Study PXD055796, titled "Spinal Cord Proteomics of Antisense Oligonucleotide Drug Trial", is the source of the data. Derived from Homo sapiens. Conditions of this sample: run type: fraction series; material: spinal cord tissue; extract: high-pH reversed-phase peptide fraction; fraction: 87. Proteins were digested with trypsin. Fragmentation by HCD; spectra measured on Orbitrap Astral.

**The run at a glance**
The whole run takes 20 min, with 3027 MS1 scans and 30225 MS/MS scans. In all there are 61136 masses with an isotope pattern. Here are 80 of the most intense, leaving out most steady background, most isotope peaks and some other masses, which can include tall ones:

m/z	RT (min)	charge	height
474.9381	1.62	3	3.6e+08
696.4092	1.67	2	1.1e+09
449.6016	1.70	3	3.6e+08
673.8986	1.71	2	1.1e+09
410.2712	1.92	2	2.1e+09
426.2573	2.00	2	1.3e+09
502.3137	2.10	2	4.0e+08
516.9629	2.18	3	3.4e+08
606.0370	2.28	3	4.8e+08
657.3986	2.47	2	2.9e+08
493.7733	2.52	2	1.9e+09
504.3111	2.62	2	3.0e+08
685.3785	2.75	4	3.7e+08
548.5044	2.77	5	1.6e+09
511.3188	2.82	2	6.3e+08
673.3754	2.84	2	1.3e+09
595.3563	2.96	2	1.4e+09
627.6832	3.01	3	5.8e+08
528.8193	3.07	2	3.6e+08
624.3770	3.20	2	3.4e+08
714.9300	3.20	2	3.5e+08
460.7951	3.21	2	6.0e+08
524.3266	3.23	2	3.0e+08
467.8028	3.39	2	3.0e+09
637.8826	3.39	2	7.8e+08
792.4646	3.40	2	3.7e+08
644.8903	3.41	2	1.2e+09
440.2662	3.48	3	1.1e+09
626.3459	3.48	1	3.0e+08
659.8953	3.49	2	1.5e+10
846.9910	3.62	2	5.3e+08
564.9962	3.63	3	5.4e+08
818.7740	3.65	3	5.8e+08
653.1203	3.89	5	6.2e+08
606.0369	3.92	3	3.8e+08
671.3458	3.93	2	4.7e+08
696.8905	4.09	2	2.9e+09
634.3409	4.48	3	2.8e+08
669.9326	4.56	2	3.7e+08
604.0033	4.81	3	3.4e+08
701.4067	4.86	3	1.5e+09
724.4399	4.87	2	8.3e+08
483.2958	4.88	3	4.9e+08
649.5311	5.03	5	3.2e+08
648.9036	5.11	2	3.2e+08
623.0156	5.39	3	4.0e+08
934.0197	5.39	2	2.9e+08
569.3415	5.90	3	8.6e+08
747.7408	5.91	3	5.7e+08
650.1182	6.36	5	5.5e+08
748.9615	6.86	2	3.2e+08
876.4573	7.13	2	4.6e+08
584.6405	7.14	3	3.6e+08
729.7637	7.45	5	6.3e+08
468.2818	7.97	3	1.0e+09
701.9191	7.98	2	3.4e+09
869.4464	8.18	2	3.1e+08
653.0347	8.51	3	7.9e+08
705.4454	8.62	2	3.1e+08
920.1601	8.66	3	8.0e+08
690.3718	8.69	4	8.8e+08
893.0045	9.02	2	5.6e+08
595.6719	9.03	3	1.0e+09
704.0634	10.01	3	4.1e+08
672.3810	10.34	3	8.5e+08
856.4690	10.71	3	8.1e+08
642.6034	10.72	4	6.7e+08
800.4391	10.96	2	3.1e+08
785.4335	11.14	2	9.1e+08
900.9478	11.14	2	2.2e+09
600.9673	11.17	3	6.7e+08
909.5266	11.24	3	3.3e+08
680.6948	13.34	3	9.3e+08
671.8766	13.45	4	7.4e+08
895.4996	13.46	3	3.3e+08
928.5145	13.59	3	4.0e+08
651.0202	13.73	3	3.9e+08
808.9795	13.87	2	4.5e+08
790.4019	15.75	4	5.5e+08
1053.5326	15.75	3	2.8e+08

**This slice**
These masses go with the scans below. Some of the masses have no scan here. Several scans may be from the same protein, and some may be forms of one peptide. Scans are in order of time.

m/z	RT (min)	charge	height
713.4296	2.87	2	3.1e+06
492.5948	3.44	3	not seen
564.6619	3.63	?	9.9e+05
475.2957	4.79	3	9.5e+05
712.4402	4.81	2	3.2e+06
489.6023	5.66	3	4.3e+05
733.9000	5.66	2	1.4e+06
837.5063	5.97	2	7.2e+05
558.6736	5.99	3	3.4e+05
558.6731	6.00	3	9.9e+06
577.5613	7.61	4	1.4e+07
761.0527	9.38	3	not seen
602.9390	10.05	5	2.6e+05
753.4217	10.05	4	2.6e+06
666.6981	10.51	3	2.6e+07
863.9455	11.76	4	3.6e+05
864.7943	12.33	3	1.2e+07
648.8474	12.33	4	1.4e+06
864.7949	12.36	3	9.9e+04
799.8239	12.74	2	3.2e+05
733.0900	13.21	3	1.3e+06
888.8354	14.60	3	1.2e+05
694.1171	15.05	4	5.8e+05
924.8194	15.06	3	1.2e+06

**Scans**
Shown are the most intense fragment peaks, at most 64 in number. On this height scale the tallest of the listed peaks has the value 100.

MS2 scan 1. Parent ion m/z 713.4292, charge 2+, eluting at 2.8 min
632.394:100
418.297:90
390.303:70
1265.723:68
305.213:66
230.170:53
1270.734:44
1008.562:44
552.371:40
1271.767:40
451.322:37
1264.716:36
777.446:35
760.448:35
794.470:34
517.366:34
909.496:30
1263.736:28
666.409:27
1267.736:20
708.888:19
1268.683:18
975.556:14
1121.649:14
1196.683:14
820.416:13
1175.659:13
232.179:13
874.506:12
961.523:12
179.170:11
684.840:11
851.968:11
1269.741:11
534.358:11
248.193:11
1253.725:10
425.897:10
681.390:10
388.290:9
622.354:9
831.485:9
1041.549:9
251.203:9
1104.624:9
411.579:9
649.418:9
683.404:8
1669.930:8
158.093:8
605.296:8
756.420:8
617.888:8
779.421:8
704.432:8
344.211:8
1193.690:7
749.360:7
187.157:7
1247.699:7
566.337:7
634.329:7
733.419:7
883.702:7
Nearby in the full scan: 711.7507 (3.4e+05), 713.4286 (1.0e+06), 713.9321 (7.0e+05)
Possible sequences:
* [TMTpro]-IVDQNTK[TMTpro] | 99%
Source protein: Carboxypeptidase E (CPE, P16870)
Fragment ions:
b3	632.394
b1	418.297
a1	390.303
whole tag	305.213
y6	1008.562
y2	552.371
y1	451.322
y4-NH3	777.446
b4	760.448
y4	794.470
b2	517.366
y5	909.496
y3	666.409
b6	975.556
b5	874.506
y2-H2O	534.358
precursor-H2O 2+	704.432

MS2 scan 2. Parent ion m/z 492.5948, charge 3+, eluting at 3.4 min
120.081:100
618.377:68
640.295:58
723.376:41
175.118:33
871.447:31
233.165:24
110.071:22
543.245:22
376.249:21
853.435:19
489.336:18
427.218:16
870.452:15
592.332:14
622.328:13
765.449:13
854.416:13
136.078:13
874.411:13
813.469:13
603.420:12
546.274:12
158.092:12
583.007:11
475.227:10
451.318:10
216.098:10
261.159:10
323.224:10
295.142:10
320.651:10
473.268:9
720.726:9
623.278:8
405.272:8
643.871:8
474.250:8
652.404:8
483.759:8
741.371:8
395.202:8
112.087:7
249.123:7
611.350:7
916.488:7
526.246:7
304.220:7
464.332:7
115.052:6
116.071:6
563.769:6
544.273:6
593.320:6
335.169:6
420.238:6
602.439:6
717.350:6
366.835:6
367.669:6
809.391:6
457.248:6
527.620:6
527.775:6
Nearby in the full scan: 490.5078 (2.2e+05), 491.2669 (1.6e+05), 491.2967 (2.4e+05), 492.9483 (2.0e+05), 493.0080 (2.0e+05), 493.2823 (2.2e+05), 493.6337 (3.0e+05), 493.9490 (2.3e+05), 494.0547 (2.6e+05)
Possible sequences:
* [TMTpro]-ALEFAPAC[Carbamidomethyl]HR | 99%
Source protein: DnaJ homolog subfamily C member 7 (DNAJC7, Q99615)
Fragment ions:
imm F	120.081
b3	618.377
y5	640.295
y1	175.118
imm H	110.071
y4	543.245
b1	376.249
b2	489.336
b4	765.449
y1-NH3	158.092
y5 2+	320.651
y5-NH3	623.278
imm R-NH3	112.087

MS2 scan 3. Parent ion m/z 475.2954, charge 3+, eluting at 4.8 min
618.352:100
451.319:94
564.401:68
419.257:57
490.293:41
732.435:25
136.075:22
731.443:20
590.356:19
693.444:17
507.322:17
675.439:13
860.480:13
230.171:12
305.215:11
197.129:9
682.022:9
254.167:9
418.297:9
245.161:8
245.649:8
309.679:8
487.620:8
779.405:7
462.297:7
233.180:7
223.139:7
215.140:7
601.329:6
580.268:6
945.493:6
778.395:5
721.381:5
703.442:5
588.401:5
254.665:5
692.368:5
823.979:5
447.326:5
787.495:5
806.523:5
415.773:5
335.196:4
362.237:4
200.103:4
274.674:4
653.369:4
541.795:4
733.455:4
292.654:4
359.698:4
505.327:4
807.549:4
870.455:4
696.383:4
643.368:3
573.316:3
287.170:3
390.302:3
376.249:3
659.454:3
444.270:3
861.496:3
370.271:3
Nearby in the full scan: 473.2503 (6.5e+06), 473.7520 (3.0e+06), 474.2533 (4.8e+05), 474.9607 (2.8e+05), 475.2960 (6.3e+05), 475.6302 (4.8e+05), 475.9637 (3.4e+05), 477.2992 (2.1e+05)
Possible sequences:
* [TMTpro]-NAQLELK[TMTpro] | 99%
Source protein: DnaJ homolog subfamily C member 7 (DNAJC7, Q99615)
Fragment ions:
b3	618.352
y1	451.319
y2	564.401
b1	419.257
b2	490.293
b4	731.443
a3	590.356
y3	693.444
y3-H2O	675.439
b5	860.480
whole tag	305.215
a2	462.297
b3-NH3	601.329
a4	703.442
y4	806.523
internal-AQ	200.103

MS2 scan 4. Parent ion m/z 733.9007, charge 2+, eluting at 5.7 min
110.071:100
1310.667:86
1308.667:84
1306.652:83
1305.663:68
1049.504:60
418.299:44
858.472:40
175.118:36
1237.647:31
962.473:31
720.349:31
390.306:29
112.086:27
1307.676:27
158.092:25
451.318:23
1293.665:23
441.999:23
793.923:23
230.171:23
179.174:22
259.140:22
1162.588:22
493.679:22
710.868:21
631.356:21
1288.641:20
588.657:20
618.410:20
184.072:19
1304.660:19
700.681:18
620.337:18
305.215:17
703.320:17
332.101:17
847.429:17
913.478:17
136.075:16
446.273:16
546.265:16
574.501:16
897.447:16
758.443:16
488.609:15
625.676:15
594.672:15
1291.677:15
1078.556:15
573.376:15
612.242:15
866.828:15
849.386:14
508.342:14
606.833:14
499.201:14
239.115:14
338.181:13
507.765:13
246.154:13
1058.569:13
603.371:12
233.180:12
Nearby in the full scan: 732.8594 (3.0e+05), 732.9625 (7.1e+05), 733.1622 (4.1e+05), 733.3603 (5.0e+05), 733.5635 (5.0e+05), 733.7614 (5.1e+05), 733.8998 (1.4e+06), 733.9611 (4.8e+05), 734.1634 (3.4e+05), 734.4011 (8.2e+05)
Possible sequences:
* [TMTpro]-LSLENC[Carbamidomethyl]GLTR | 99%
Source protein: Inter-alpha-trypsin inhibitor heavy chain H5 (ITIH5, Q86UX2)
Fragment ions:
y9	1049.504
b1	418.299
y1	175.118
y8	962.473
y6	720.349
a1	390.306
imm R-NH3	112.086
y1-NH3	158.092
y2-NH3	259.140
b3	618.410
whole tag	305.215
y6-NH3	703.320
internal-NC[Carbamidomethyl]G	332.101
y4	446.273
b7	1078.556
y7	849.386

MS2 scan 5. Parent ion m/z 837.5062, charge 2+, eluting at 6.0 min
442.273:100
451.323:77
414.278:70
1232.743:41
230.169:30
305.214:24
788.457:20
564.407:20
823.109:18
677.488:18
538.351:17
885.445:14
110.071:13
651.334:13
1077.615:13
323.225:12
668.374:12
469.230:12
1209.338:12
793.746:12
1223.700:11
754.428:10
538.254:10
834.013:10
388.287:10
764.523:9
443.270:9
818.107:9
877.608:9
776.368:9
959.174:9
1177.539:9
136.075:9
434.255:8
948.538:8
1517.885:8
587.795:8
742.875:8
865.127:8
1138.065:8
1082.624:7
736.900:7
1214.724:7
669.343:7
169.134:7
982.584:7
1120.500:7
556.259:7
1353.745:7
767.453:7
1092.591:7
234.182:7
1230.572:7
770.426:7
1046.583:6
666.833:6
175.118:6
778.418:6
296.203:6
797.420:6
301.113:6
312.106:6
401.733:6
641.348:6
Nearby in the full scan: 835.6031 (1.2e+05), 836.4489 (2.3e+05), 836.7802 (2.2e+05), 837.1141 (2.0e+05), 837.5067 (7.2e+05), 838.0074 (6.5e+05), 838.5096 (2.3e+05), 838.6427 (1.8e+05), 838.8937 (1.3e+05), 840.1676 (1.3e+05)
Possible sequences:
* [TMTpro]-HPEELSLLK[TMTpro] | 99%
Source protein: Fermitin family homolog 2 (FERMT2, Q96AC1)
Fragment ions:
b1	442.273
y1	451.323
a1	414.278
y8	1232.743
whole tag	305.214
y2	564.407
y3	677.488
imm H	110.071
b3	668.374
internal-PEEL	469.230
b8	1223.700
y4	764.523
y5	877.608
y8-H2O	1214.724
b7-H2O	1092.591
b4	797.420

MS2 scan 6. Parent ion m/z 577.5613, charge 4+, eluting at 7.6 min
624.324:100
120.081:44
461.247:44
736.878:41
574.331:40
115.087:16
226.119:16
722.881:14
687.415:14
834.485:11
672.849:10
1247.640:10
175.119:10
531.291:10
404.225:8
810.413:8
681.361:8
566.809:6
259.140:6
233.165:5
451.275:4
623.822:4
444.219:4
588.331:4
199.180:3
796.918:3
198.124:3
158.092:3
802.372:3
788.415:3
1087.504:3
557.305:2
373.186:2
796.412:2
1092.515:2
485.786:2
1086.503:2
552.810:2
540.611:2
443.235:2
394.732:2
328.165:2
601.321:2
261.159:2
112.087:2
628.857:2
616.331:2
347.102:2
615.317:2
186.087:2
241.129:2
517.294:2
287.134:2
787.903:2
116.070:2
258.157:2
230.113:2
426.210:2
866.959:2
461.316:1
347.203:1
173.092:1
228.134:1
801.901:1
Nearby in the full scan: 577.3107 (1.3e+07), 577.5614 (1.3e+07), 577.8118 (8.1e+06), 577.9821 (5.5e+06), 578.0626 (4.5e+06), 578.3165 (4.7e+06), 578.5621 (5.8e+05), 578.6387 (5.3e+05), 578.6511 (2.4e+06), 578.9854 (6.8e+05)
Possible sequences:
* [TMTpro]-RPTEIC[Carbamidomethyl]ADPQFIIGGATR with an M+1 precursor | 99%
Source protein: Calpain-2 catalytic subunit (CAPN2, P17655)
Fragment ions:
b8 2+	624.324
imm F	120.081
y5	461.247
b10 2+	736.878
y6	574.331
internal-PQ	226.119
y7	687.415
y8	834.485
b9 2+	672.849
b8	1247.640
y1	175.119
b6 2+	531.291
y4	404.225
b11 2+	810.413
b7 2+	566.809
y2-NH3	259.140
internal-FI-CO	233.165
b5 2+	451.275
y5-NH3	444.219
internal-PQ-CO	198.124
y1-NH3	158.092
y6-NH3	557.305
internal-PQF	373.186
y5-H2O	443.235
b4 2+	394.732
internal-FI	261.159
imm R-NH3	112.087
internal-C[Carbamidomethyl]AD	347.102
b8-H2O 2+	615.317
internal-GGA	186.087
internal-GGAT	287.134
y2-H2O	258.157
internal-GAT	230.113
b12 2+	866.959
b1	461.316
y3	347.203
internal-AT	173.092
internal-IGG	228.134
b11-NH3 2+	801.901

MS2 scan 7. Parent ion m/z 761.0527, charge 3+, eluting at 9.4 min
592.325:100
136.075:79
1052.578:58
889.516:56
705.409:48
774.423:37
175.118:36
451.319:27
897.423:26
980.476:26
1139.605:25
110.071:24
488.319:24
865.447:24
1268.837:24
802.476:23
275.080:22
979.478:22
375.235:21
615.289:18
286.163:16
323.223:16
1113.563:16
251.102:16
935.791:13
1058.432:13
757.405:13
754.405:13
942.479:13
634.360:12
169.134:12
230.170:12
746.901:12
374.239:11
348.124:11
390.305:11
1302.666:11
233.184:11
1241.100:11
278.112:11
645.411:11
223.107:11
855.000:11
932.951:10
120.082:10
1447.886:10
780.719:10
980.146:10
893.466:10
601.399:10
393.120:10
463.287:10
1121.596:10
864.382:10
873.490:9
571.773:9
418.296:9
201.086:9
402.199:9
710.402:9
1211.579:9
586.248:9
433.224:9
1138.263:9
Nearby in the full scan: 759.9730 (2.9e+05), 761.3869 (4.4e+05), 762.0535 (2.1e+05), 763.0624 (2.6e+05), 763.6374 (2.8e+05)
Possible sequences:
* [TMTpro]-GTEIC[Carbamidomethyl]NYSYSSNILSIR | 99%
Source protein: WD repeat domain phosphoinositide-interacting protein 1 (WIPI1, Q5MNZ9)
Fragment ions:
b3	592.325
imm Y	136.075
y9	1052.578
y8	889.516
b4	705.409
y1	175.118
b6 13C	980.476
y10	1139.605
y4	488.319
b5	865.447
y7	802.476
internal-C[Carbamidomethyl]N	275.080
b6	979.478
y3	375.235
internal-YS	251.102
y11	1302.666
internal-NY	278.112
internal-YS-CO	223.107
y5	601.399
b2	463.287
y10-H2O	1121.596
internal-SSNI	402.199
b8-H2O	1211.579

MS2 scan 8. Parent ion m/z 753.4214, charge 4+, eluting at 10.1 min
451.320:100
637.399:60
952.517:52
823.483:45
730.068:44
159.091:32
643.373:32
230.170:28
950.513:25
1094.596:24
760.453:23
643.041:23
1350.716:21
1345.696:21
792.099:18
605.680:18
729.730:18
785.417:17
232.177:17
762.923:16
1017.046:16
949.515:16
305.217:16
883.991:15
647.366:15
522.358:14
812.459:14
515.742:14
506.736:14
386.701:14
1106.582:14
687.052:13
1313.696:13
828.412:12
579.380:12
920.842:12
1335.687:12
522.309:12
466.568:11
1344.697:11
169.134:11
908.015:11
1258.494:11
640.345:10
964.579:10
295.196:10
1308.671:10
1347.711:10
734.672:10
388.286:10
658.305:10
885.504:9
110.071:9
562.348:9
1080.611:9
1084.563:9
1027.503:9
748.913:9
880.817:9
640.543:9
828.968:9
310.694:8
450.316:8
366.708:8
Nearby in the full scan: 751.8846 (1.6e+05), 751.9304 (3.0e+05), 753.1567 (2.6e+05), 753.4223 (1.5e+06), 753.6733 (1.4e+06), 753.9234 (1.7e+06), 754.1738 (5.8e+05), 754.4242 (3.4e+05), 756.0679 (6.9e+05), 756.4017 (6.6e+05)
Possible sequences:
* [TMTpro]-K[TMTpro]EEEK[TMTpro]EELMEWWK[TMTpro] | 98%
Source protein: Carboxypeptidase E (CPE, P16870)
Fragment ions:
y1	451.320
y2	637.399
y4	952.517
y3	823.483
b10 3+	730.068
imm W	159.091
b8 3+	643.373
b10 2+	1094.596
b11 3+	792.099
b7 3+	605.680
b9 3+	687.052
b7 2+	908.015
y7-NH3	1308.671
internal-EK[TMTpro]	562.348
precursor-H2O 4+	748.913
y2-NH3 2+	310.694

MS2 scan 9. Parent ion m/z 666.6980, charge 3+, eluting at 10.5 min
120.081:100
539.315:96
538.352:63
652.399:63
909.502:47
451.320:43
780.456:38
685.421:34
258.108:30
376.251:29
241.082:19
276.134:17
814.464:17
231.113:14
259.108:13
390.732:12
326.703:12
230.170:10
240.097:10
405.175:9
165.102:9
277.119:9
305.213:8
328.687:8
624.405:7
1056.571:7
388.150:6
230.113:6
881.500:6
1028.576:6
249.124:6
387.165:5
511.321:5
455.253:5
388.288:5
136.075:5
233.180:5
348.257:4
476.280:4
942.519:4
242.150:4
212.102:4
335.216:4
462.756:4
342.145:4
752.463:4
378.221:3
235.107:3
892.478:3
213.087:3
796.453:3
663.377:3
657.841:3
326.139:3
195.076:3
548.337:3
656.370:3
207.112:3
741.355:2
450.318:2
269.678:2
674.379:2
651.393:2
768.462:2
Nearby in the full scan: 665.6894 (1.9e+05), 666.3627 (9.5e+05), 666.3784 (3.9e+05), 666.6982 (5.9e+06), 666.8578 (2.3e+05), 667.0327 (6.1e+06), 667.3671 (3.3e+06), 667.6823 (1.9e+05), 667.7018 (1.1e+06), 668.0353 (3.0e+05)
Possible sequences:
* [TMTpro]-AYIQEFQEFSK[TMTpro] | 99%
Source protein: Olfactomedin-like protein 1 (OLFML1, Q6UWY5)
Fragment ions:
imm F	120.081
b2	539.315
y2	538.352
b3	652.399
b5	909.502
y1	451.320
b4	780.456
y3	685.421
internal-QE	258.108
b1	376.251
internal-FQ	276.134
y4	814.464
internal-EF-H2O	259.108
internal-QE-H2O	240.097
internal-QEF	405.175
internal-EF	277.119
whole tag	305.213
a3	624.405
b6	1056.571
internal-QE-CO	230.113
a5	881.500
a6	1028.576
internal-EF-CO	249.124
internal-QEF-H2O	387.165
a2	511.321
imm Y	136.075
a1	348.257
y5	942.519
internal-IQ	242.150
y5-H2O 2+	462.756
a4	752.463
internal-FS	235.107
b5-NH3	892.478
y4-H2O	796.453
internal-FS-CO	207.112
y2 2+	269.678

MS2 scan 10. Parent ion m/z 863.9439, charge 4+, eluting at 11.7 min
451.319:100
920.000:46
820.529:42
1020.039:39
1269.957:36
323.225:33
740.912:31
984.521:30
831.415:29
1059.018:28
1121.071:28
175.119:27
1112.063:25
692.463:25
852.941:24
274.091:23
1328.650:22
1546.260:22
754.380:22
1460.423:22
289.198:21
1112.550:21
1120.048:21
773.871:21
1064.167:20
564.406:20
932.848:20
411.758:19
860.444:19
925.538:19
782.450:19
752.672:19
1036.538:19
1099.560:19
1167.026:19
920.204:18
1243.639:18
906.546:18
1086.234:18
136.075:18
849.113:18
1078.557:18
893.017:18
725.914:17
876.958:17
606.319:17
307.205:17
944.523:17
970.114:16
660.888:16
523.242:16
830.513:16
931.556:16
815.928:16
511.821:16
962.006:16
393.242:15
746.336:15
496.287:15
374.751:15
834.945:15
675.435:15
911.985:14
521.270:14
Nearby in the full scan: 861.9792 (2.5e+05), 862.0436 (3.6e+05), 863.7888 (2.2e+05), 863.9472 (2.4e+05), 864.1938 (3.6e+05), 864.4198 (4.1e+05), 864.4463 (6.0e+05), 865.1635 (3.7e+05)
Possible sequences:
* [TMTpro]-LGNLQTLDLSHNDIEASDC[Carbamidomethyl]C[Carbamidomethyl]SLQLK[TMTpro] | 90%
Source protein: CD180 antigen (CD180, Q99467)
Fragment ions:
y1	451.319
b14 2+	920.000
b16 2+	1020.039
b15 2+	984.521
b18 2+	1121.071
b18-H2O 2+	1112.063
y3	692.463
b18-NH3 2+	1112.550
y2	564.406
b5	830.513
b6	931.556
y3-NH3	675.435

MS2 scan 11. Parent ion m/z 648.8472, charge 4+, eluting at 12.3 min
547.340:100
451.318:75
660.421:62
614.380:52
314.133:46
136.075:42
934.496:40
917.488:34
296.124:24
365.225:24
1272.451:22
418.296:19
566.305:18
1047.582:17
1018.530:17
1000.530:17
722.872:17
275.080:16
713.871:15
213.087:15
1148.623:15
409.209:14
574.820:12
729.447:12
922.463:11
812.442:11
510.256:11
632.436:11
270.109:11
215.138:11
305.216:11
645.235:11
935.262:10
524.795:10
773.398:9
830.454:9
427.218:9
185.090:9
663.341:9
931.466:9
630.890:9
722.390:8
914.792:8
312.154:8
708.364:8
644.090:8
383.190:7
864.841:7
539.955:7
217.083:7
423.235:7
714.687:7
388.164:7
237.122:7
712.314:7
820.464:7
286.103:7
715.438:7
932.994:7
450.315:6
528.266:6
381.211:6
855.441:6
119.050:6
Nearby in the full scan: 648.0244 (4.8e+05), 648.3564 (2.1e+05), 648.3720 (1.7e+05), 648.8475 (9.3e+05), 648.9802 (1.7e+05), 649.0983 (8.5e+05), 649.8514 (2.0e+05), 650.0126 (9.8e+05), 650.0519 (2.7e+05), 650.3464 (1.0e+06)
Possible sequences:
* [TMTpro]-LEIC[Carbamidomethyl]NLTPDTLTSDTYK[TMTpro] | 99%
Source protein: Calpain-2 catalytic subunit (CAPN2, P17655)
Fragment ions:
b2	547.340
y1	451.318
b3	660.421
y2	614.380
internal-TPD	314.133
imm Y	136.075
b5	934.496
y5	917.488
internal-TPD-H2O	296.124
b1	418.296
y7 2+	566.305
b6	1047.582
y6	1018.530
y6-H2O	1000.530
y10 2+	722.872
internal-C[Carbamidomethyl]N	275.080
y10-H2O 2+	713.871
internal-PD	213.087
b7	1148.623
y4-H2O	812.442
a3	632.436
internal-LT	215.138
y11 2+	773.398
y4	830.454
internal-LTPD	427.218
internal-PD-CO	185.090
internal-DT	217.083
internal-IC[Carbamidomethyl]N	388.164
y3	715.438
internal-PDTLT	528.266

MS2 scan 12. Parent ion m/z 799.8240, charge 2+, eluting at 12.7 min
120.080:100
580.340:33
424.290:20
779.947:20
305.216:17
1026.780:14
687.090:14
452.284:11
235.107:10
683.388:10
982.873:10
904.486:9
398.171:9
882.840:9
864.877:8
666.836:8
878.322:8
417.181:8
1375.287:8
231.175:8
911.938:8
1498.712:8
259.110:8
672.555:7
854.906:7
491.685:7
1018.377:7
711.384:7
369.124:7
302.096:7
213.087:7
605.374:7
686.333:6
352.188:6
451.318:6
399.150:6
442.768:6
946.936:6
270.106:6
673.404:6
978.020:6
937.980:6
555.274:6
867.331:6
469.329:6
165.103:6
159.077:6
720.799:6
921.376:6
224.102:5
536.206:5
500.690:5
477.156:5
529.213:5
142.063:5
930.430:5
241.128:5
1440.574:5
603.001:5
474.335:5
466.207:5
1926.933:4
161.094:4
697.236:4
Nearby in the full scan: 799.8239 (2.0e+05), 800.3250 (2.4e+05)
Possible sequences: no confident match

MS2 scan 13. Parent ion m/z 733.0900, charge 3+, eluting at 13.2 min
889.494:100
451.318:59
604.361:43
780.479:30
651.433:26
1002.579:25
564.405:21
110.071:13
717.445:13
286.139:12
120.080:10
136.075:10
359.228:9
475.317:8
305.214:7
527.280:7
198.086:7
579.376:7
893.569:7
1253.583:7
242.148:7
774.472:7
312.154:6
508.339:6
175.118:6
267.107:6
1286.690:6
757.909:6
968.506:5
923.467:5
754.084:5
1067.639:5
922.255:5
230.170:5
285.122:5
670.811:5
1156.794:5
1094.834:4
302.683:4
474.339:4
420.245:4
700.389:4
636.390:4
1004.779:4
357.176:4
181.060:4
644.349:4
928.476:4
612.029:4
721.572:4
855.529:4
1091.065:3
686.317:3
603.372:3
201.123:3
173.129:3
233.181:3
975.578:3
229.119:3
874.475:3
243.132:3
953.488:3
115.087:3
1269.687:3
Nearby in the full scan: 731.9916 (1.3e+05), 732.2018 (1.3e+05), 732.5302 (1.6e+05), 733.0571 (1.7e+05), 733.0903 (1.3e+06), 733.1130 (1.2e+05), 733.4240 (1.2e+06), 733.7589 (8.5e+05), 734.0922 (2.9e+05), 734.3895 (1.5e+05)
Possible sequences:
* [TMTpro]-GIELGDIQSSIESIK[TMTpro] | 99%
Source protein: Oxysterol-binding protein-related protein 8 (OSBPL8, Q9BZF1)
Fragment ions:
b6	889.494
y1	451.318
b3	604.361
y4	780.479
y3	651.433
b7	1002.579
y2	564.405
b4	717.445
internal-LGD	286.139
b2	475.317
whole tag	305.214
y5	893.569
internal-IQ	242.148
b5	774.472
b10-H2O	1286.690
y7	1067.639
internal-DIQ	357.176
internal-SI	201.123
internal-SI-CO	173.129
internal-DI	229.119
internal-IE	243.132

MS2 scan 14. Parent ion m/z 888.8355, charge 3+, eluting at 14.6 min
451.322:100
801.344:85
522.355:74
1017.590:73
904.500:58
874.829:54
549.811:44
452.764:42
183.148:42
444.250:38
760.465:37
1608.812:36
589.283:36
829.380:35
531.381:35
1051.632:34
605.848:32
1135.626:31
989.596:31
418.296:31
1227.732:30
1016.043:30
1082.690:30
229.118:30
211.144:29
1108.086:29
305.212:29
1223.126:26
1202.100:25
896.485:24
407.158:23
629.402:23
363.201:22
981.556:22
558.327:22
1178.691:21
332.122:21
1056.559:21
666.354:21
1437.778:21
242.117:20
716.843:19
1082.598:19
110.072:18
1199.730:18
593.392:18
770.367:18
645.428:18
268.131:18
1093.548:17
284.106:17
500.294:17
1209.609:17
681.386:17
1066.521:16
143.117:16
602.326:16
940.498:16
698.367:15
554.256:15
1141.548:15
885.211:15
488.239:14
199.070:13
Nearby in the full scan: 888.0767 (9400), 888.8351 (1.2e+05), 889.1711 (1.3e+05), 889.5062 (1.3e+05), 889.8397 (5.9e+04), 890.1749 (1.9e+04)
Possible sequences:
* [TMTpro]-ILNN[Deamidated]SGLPITSAIDLEDAAK[TMTpro] | 98%
Source protein: Succinate--CoA ligase [GDP-forming] subunit beta, mitochondrial (SUCLG2, Q96I99)
Fragment ions:
y1	451.322
y2	522.355
b7	1017.590
b6	904.500
b4	760.465
b2	531.381
a7	989.596
b1	418.296
b9	1227.732
whole tag	305.212
y11	1437.778
a9	1199.730
y3	593.392
b3	645.428

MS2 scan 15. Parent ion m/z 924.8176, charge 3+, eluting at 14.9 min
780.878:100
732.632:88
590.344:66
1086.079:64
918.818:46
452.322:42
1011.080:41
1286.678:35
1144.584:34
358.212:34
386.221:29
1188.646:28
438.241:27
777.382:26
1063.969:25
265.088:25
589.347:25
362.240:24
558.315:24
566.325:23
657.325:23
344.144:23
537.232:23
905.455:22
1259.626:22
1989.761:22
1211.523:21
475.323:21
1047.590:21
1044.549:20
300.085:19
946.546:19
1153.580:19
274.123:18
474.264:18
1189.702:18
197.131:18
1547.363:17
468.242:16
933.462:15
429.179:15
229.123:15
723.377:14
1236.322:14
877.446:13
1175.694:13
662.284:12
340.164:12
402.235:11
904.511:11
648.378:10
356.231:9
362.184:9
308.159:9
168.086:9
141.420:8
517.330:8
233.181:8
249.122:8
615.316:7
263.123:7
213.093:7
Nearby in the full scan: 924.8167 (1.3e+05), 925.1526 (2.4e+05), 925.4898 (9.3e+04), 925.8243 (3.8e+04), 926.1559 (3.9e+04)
Possible sequences:
* [TMTpro]-GLDLN[Deamidated]GGPDDPLQQTGQLFGGLVR | 65%
* other | 35%
Source protein: Band 3 anion transport protein (SLC4A1, P02730), if the peptide is right
Fragment ions:
b3	590.344
precursor-H2O 3+	918.818
y12-NH3	1286.678
b9	1144.584
b1	362.240
internal-DLN[Deamidated]	344.144
b10	1259.626
b2	475.323
y10	1047.590
y9	946.546
y6	648.378

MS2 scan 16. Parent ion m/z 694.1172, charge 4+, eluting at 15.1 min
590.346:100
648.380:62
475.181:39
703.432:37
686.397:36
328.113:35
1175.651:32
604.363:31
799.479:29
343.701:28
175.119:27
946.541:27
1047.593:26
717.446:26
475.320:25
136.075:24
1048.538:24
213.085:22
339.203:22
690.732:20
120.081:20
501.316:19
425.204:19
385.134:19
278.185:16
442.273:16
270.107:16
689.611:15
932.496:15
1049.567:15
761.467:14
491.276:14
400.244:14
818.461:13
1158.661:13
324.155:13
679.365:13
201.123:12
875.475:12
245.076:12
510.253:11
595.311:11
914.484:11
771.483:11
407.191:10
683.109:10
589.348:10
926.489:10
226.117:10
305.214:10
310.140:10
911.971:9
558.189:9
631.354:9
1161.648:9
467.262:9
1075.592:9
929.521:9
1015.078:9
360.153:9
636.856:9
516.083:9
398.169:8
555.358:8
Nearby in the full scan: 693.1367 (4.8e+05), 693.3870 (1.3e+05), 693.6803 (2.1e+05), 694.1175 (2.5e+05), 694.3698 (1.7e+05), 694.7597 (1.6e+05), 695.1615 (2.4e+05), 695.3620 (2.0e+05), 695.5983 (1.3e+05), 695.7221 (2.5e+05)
Possible sequences:
* [TMTpro]-GLDLN[Deamidated]GGPDDPLQQTGQLFGGLVR with an M+1 precursor | 90%
Source protein: Band 3 anion transport protein (SLC4A1, P02730)
Fragment ions:
b3	590.346
y6	648.380
b4	703.432
internal-PDD	328.113
y11	1175.651
y1	175.119
y9	946.541
y10	1047.593
b2	475.320
internal-PD	213.085
internal-PLQ	339.203
imm F	120.081
y5	501.316
internal-GPDD	385.134
internal-GPD	270.107
precursor-NH3 4+	689.611
b7	932.496
y7	761.467
b5	818.461
b6	875.475
b7-H2O	914.484
whole tag	305.214
y17-H2O 2+	911.971
y6-NH3	631.354
internal-PLQQ	467.262
y9-NH3	929.521

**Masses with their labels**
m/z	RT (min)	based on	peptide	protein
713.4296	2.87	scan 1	[TMTpro]-IVDQNTK[TMTpro]	CPE
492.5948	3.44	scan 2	[TMTpro]-ALEFAPAC[Carbamidomethyl]HR	DNAJC7
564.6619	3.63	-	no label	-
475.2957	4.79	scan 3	[TMTpro]-NAQLELK[TMTpro]	DNAJC7
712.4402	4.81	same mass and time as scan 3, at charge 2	[TMTpro]-NAQLELK[TMTpro]	DNAJC7
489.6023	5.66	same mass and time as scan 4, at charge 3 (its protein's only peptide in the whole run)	[TMTpro]-LSLENC[Carbamidomethyl]GLTR	ITIH5 (rests on one peptide)
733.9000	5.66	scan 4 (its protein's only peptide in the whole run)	[TMTpro]-LSLENC[Carbamidomethyl]GLTR	ITIH5 (rests on one peptide)
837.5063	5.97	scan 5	[TMTpro]-HPEELSLLK[TMTpro]	FERMT2
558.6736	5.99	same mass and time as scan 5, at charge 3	[TMTpro]-HPEELSLLK[TMTpro]	FERMT2
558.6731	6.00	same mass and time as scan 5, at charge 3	[TMTpro]-HPEELSLLK[TMTpro]	FERMT2
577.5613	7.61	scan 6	[TMTpro]-RPTEIC[Carbamidomethyl]ADPQFIIGGATR with an M+1 precursor	CAPN2
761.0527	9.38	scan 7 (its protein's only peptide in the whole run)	[TMTpro]-GTEIC[Carbamidomethyl]NYSYSSNILSIR	WIPI1 (rests on one peptide)
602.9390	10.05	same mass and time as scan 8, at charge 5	[TMTpro]-K[TMTpro]EEEK[TMTpro]EELMEWWK[TMTpro]	CPE
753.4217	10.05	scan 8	[TMTpro]-K[TMTpro]EEEK[TMTpro]EELMEWWK[TMTpro]	CPE
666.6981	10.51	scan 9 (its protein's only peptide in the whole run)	[TMTpro]-AYIQEFQEFSK[TMTpro]	OLFML1 (rests on one peptide)
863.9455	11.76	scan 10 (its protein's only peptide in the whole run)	[TMTpro]-LGNLQTLDLSHNDIEASDC[Carbamidomethyl]C[Carbamidomethyl]SLQLK[TMTpro]	CD180 (rests on one peptide)
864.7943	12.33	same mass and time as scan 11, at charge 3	[TMTpro]-LEIC[Carbamidomethyl]NLTPDTLTSDTYK[TMTpro]	CAPN2
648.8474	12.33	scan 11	[TMTpro]-LEIC[Carbamidomethyl]NLTPDTLTSDTYK[TMTpro]	CAPN2
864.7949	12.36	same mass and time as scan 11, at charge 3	[TMTpro]-LEIC[Carbamidomethyl]NLTPDTLTSDTYK[TMTpro]	CAPN2
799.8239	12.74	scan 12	no label	-
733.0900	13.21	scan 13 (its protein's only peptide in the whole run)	[TMTpro]-GIELGDIQSSIESIK[TMTpro]	OSBPL8 (rests on one peptide)
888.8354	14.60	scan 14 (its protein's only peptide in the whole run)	[TMTpro]-ILNN[Deamidated]SGLPITSAIDLEDAAK[TMTpro]	SUCLG2 (rests on one peptide)
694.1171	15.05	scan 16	[TMTpro]-GLDLN[Deamidated]GGPDDPLQQTGQLFGGLVR with an M+1 precursor	SLC4A1
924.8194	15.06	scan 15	[TMTpro]-GLDLN[Deamidated]GGPDDPLQQTGQLFGGLVR (uncertain)	SLC4A1, if the peptide is right

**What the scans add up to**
- Scans 1 and 8: 2 peptides of Carboxypeptidase E (CPE, P16870). These scans cover residues 218-224 and 456-468 of its 476 residues.
- Scans 2 and 3: 2 peptides of DnaJ homolog subfamily C member 7 (DNAJC7, Q99615). These scans cover residues 168-177 and 369-375 of its 494 residues.
- Scans 6 and 11: 2 peptides of Calpain-2 catalytic subunit (CAPN2, P17655). These scans cover residues 77-94 and 338-354 of its 700 residues.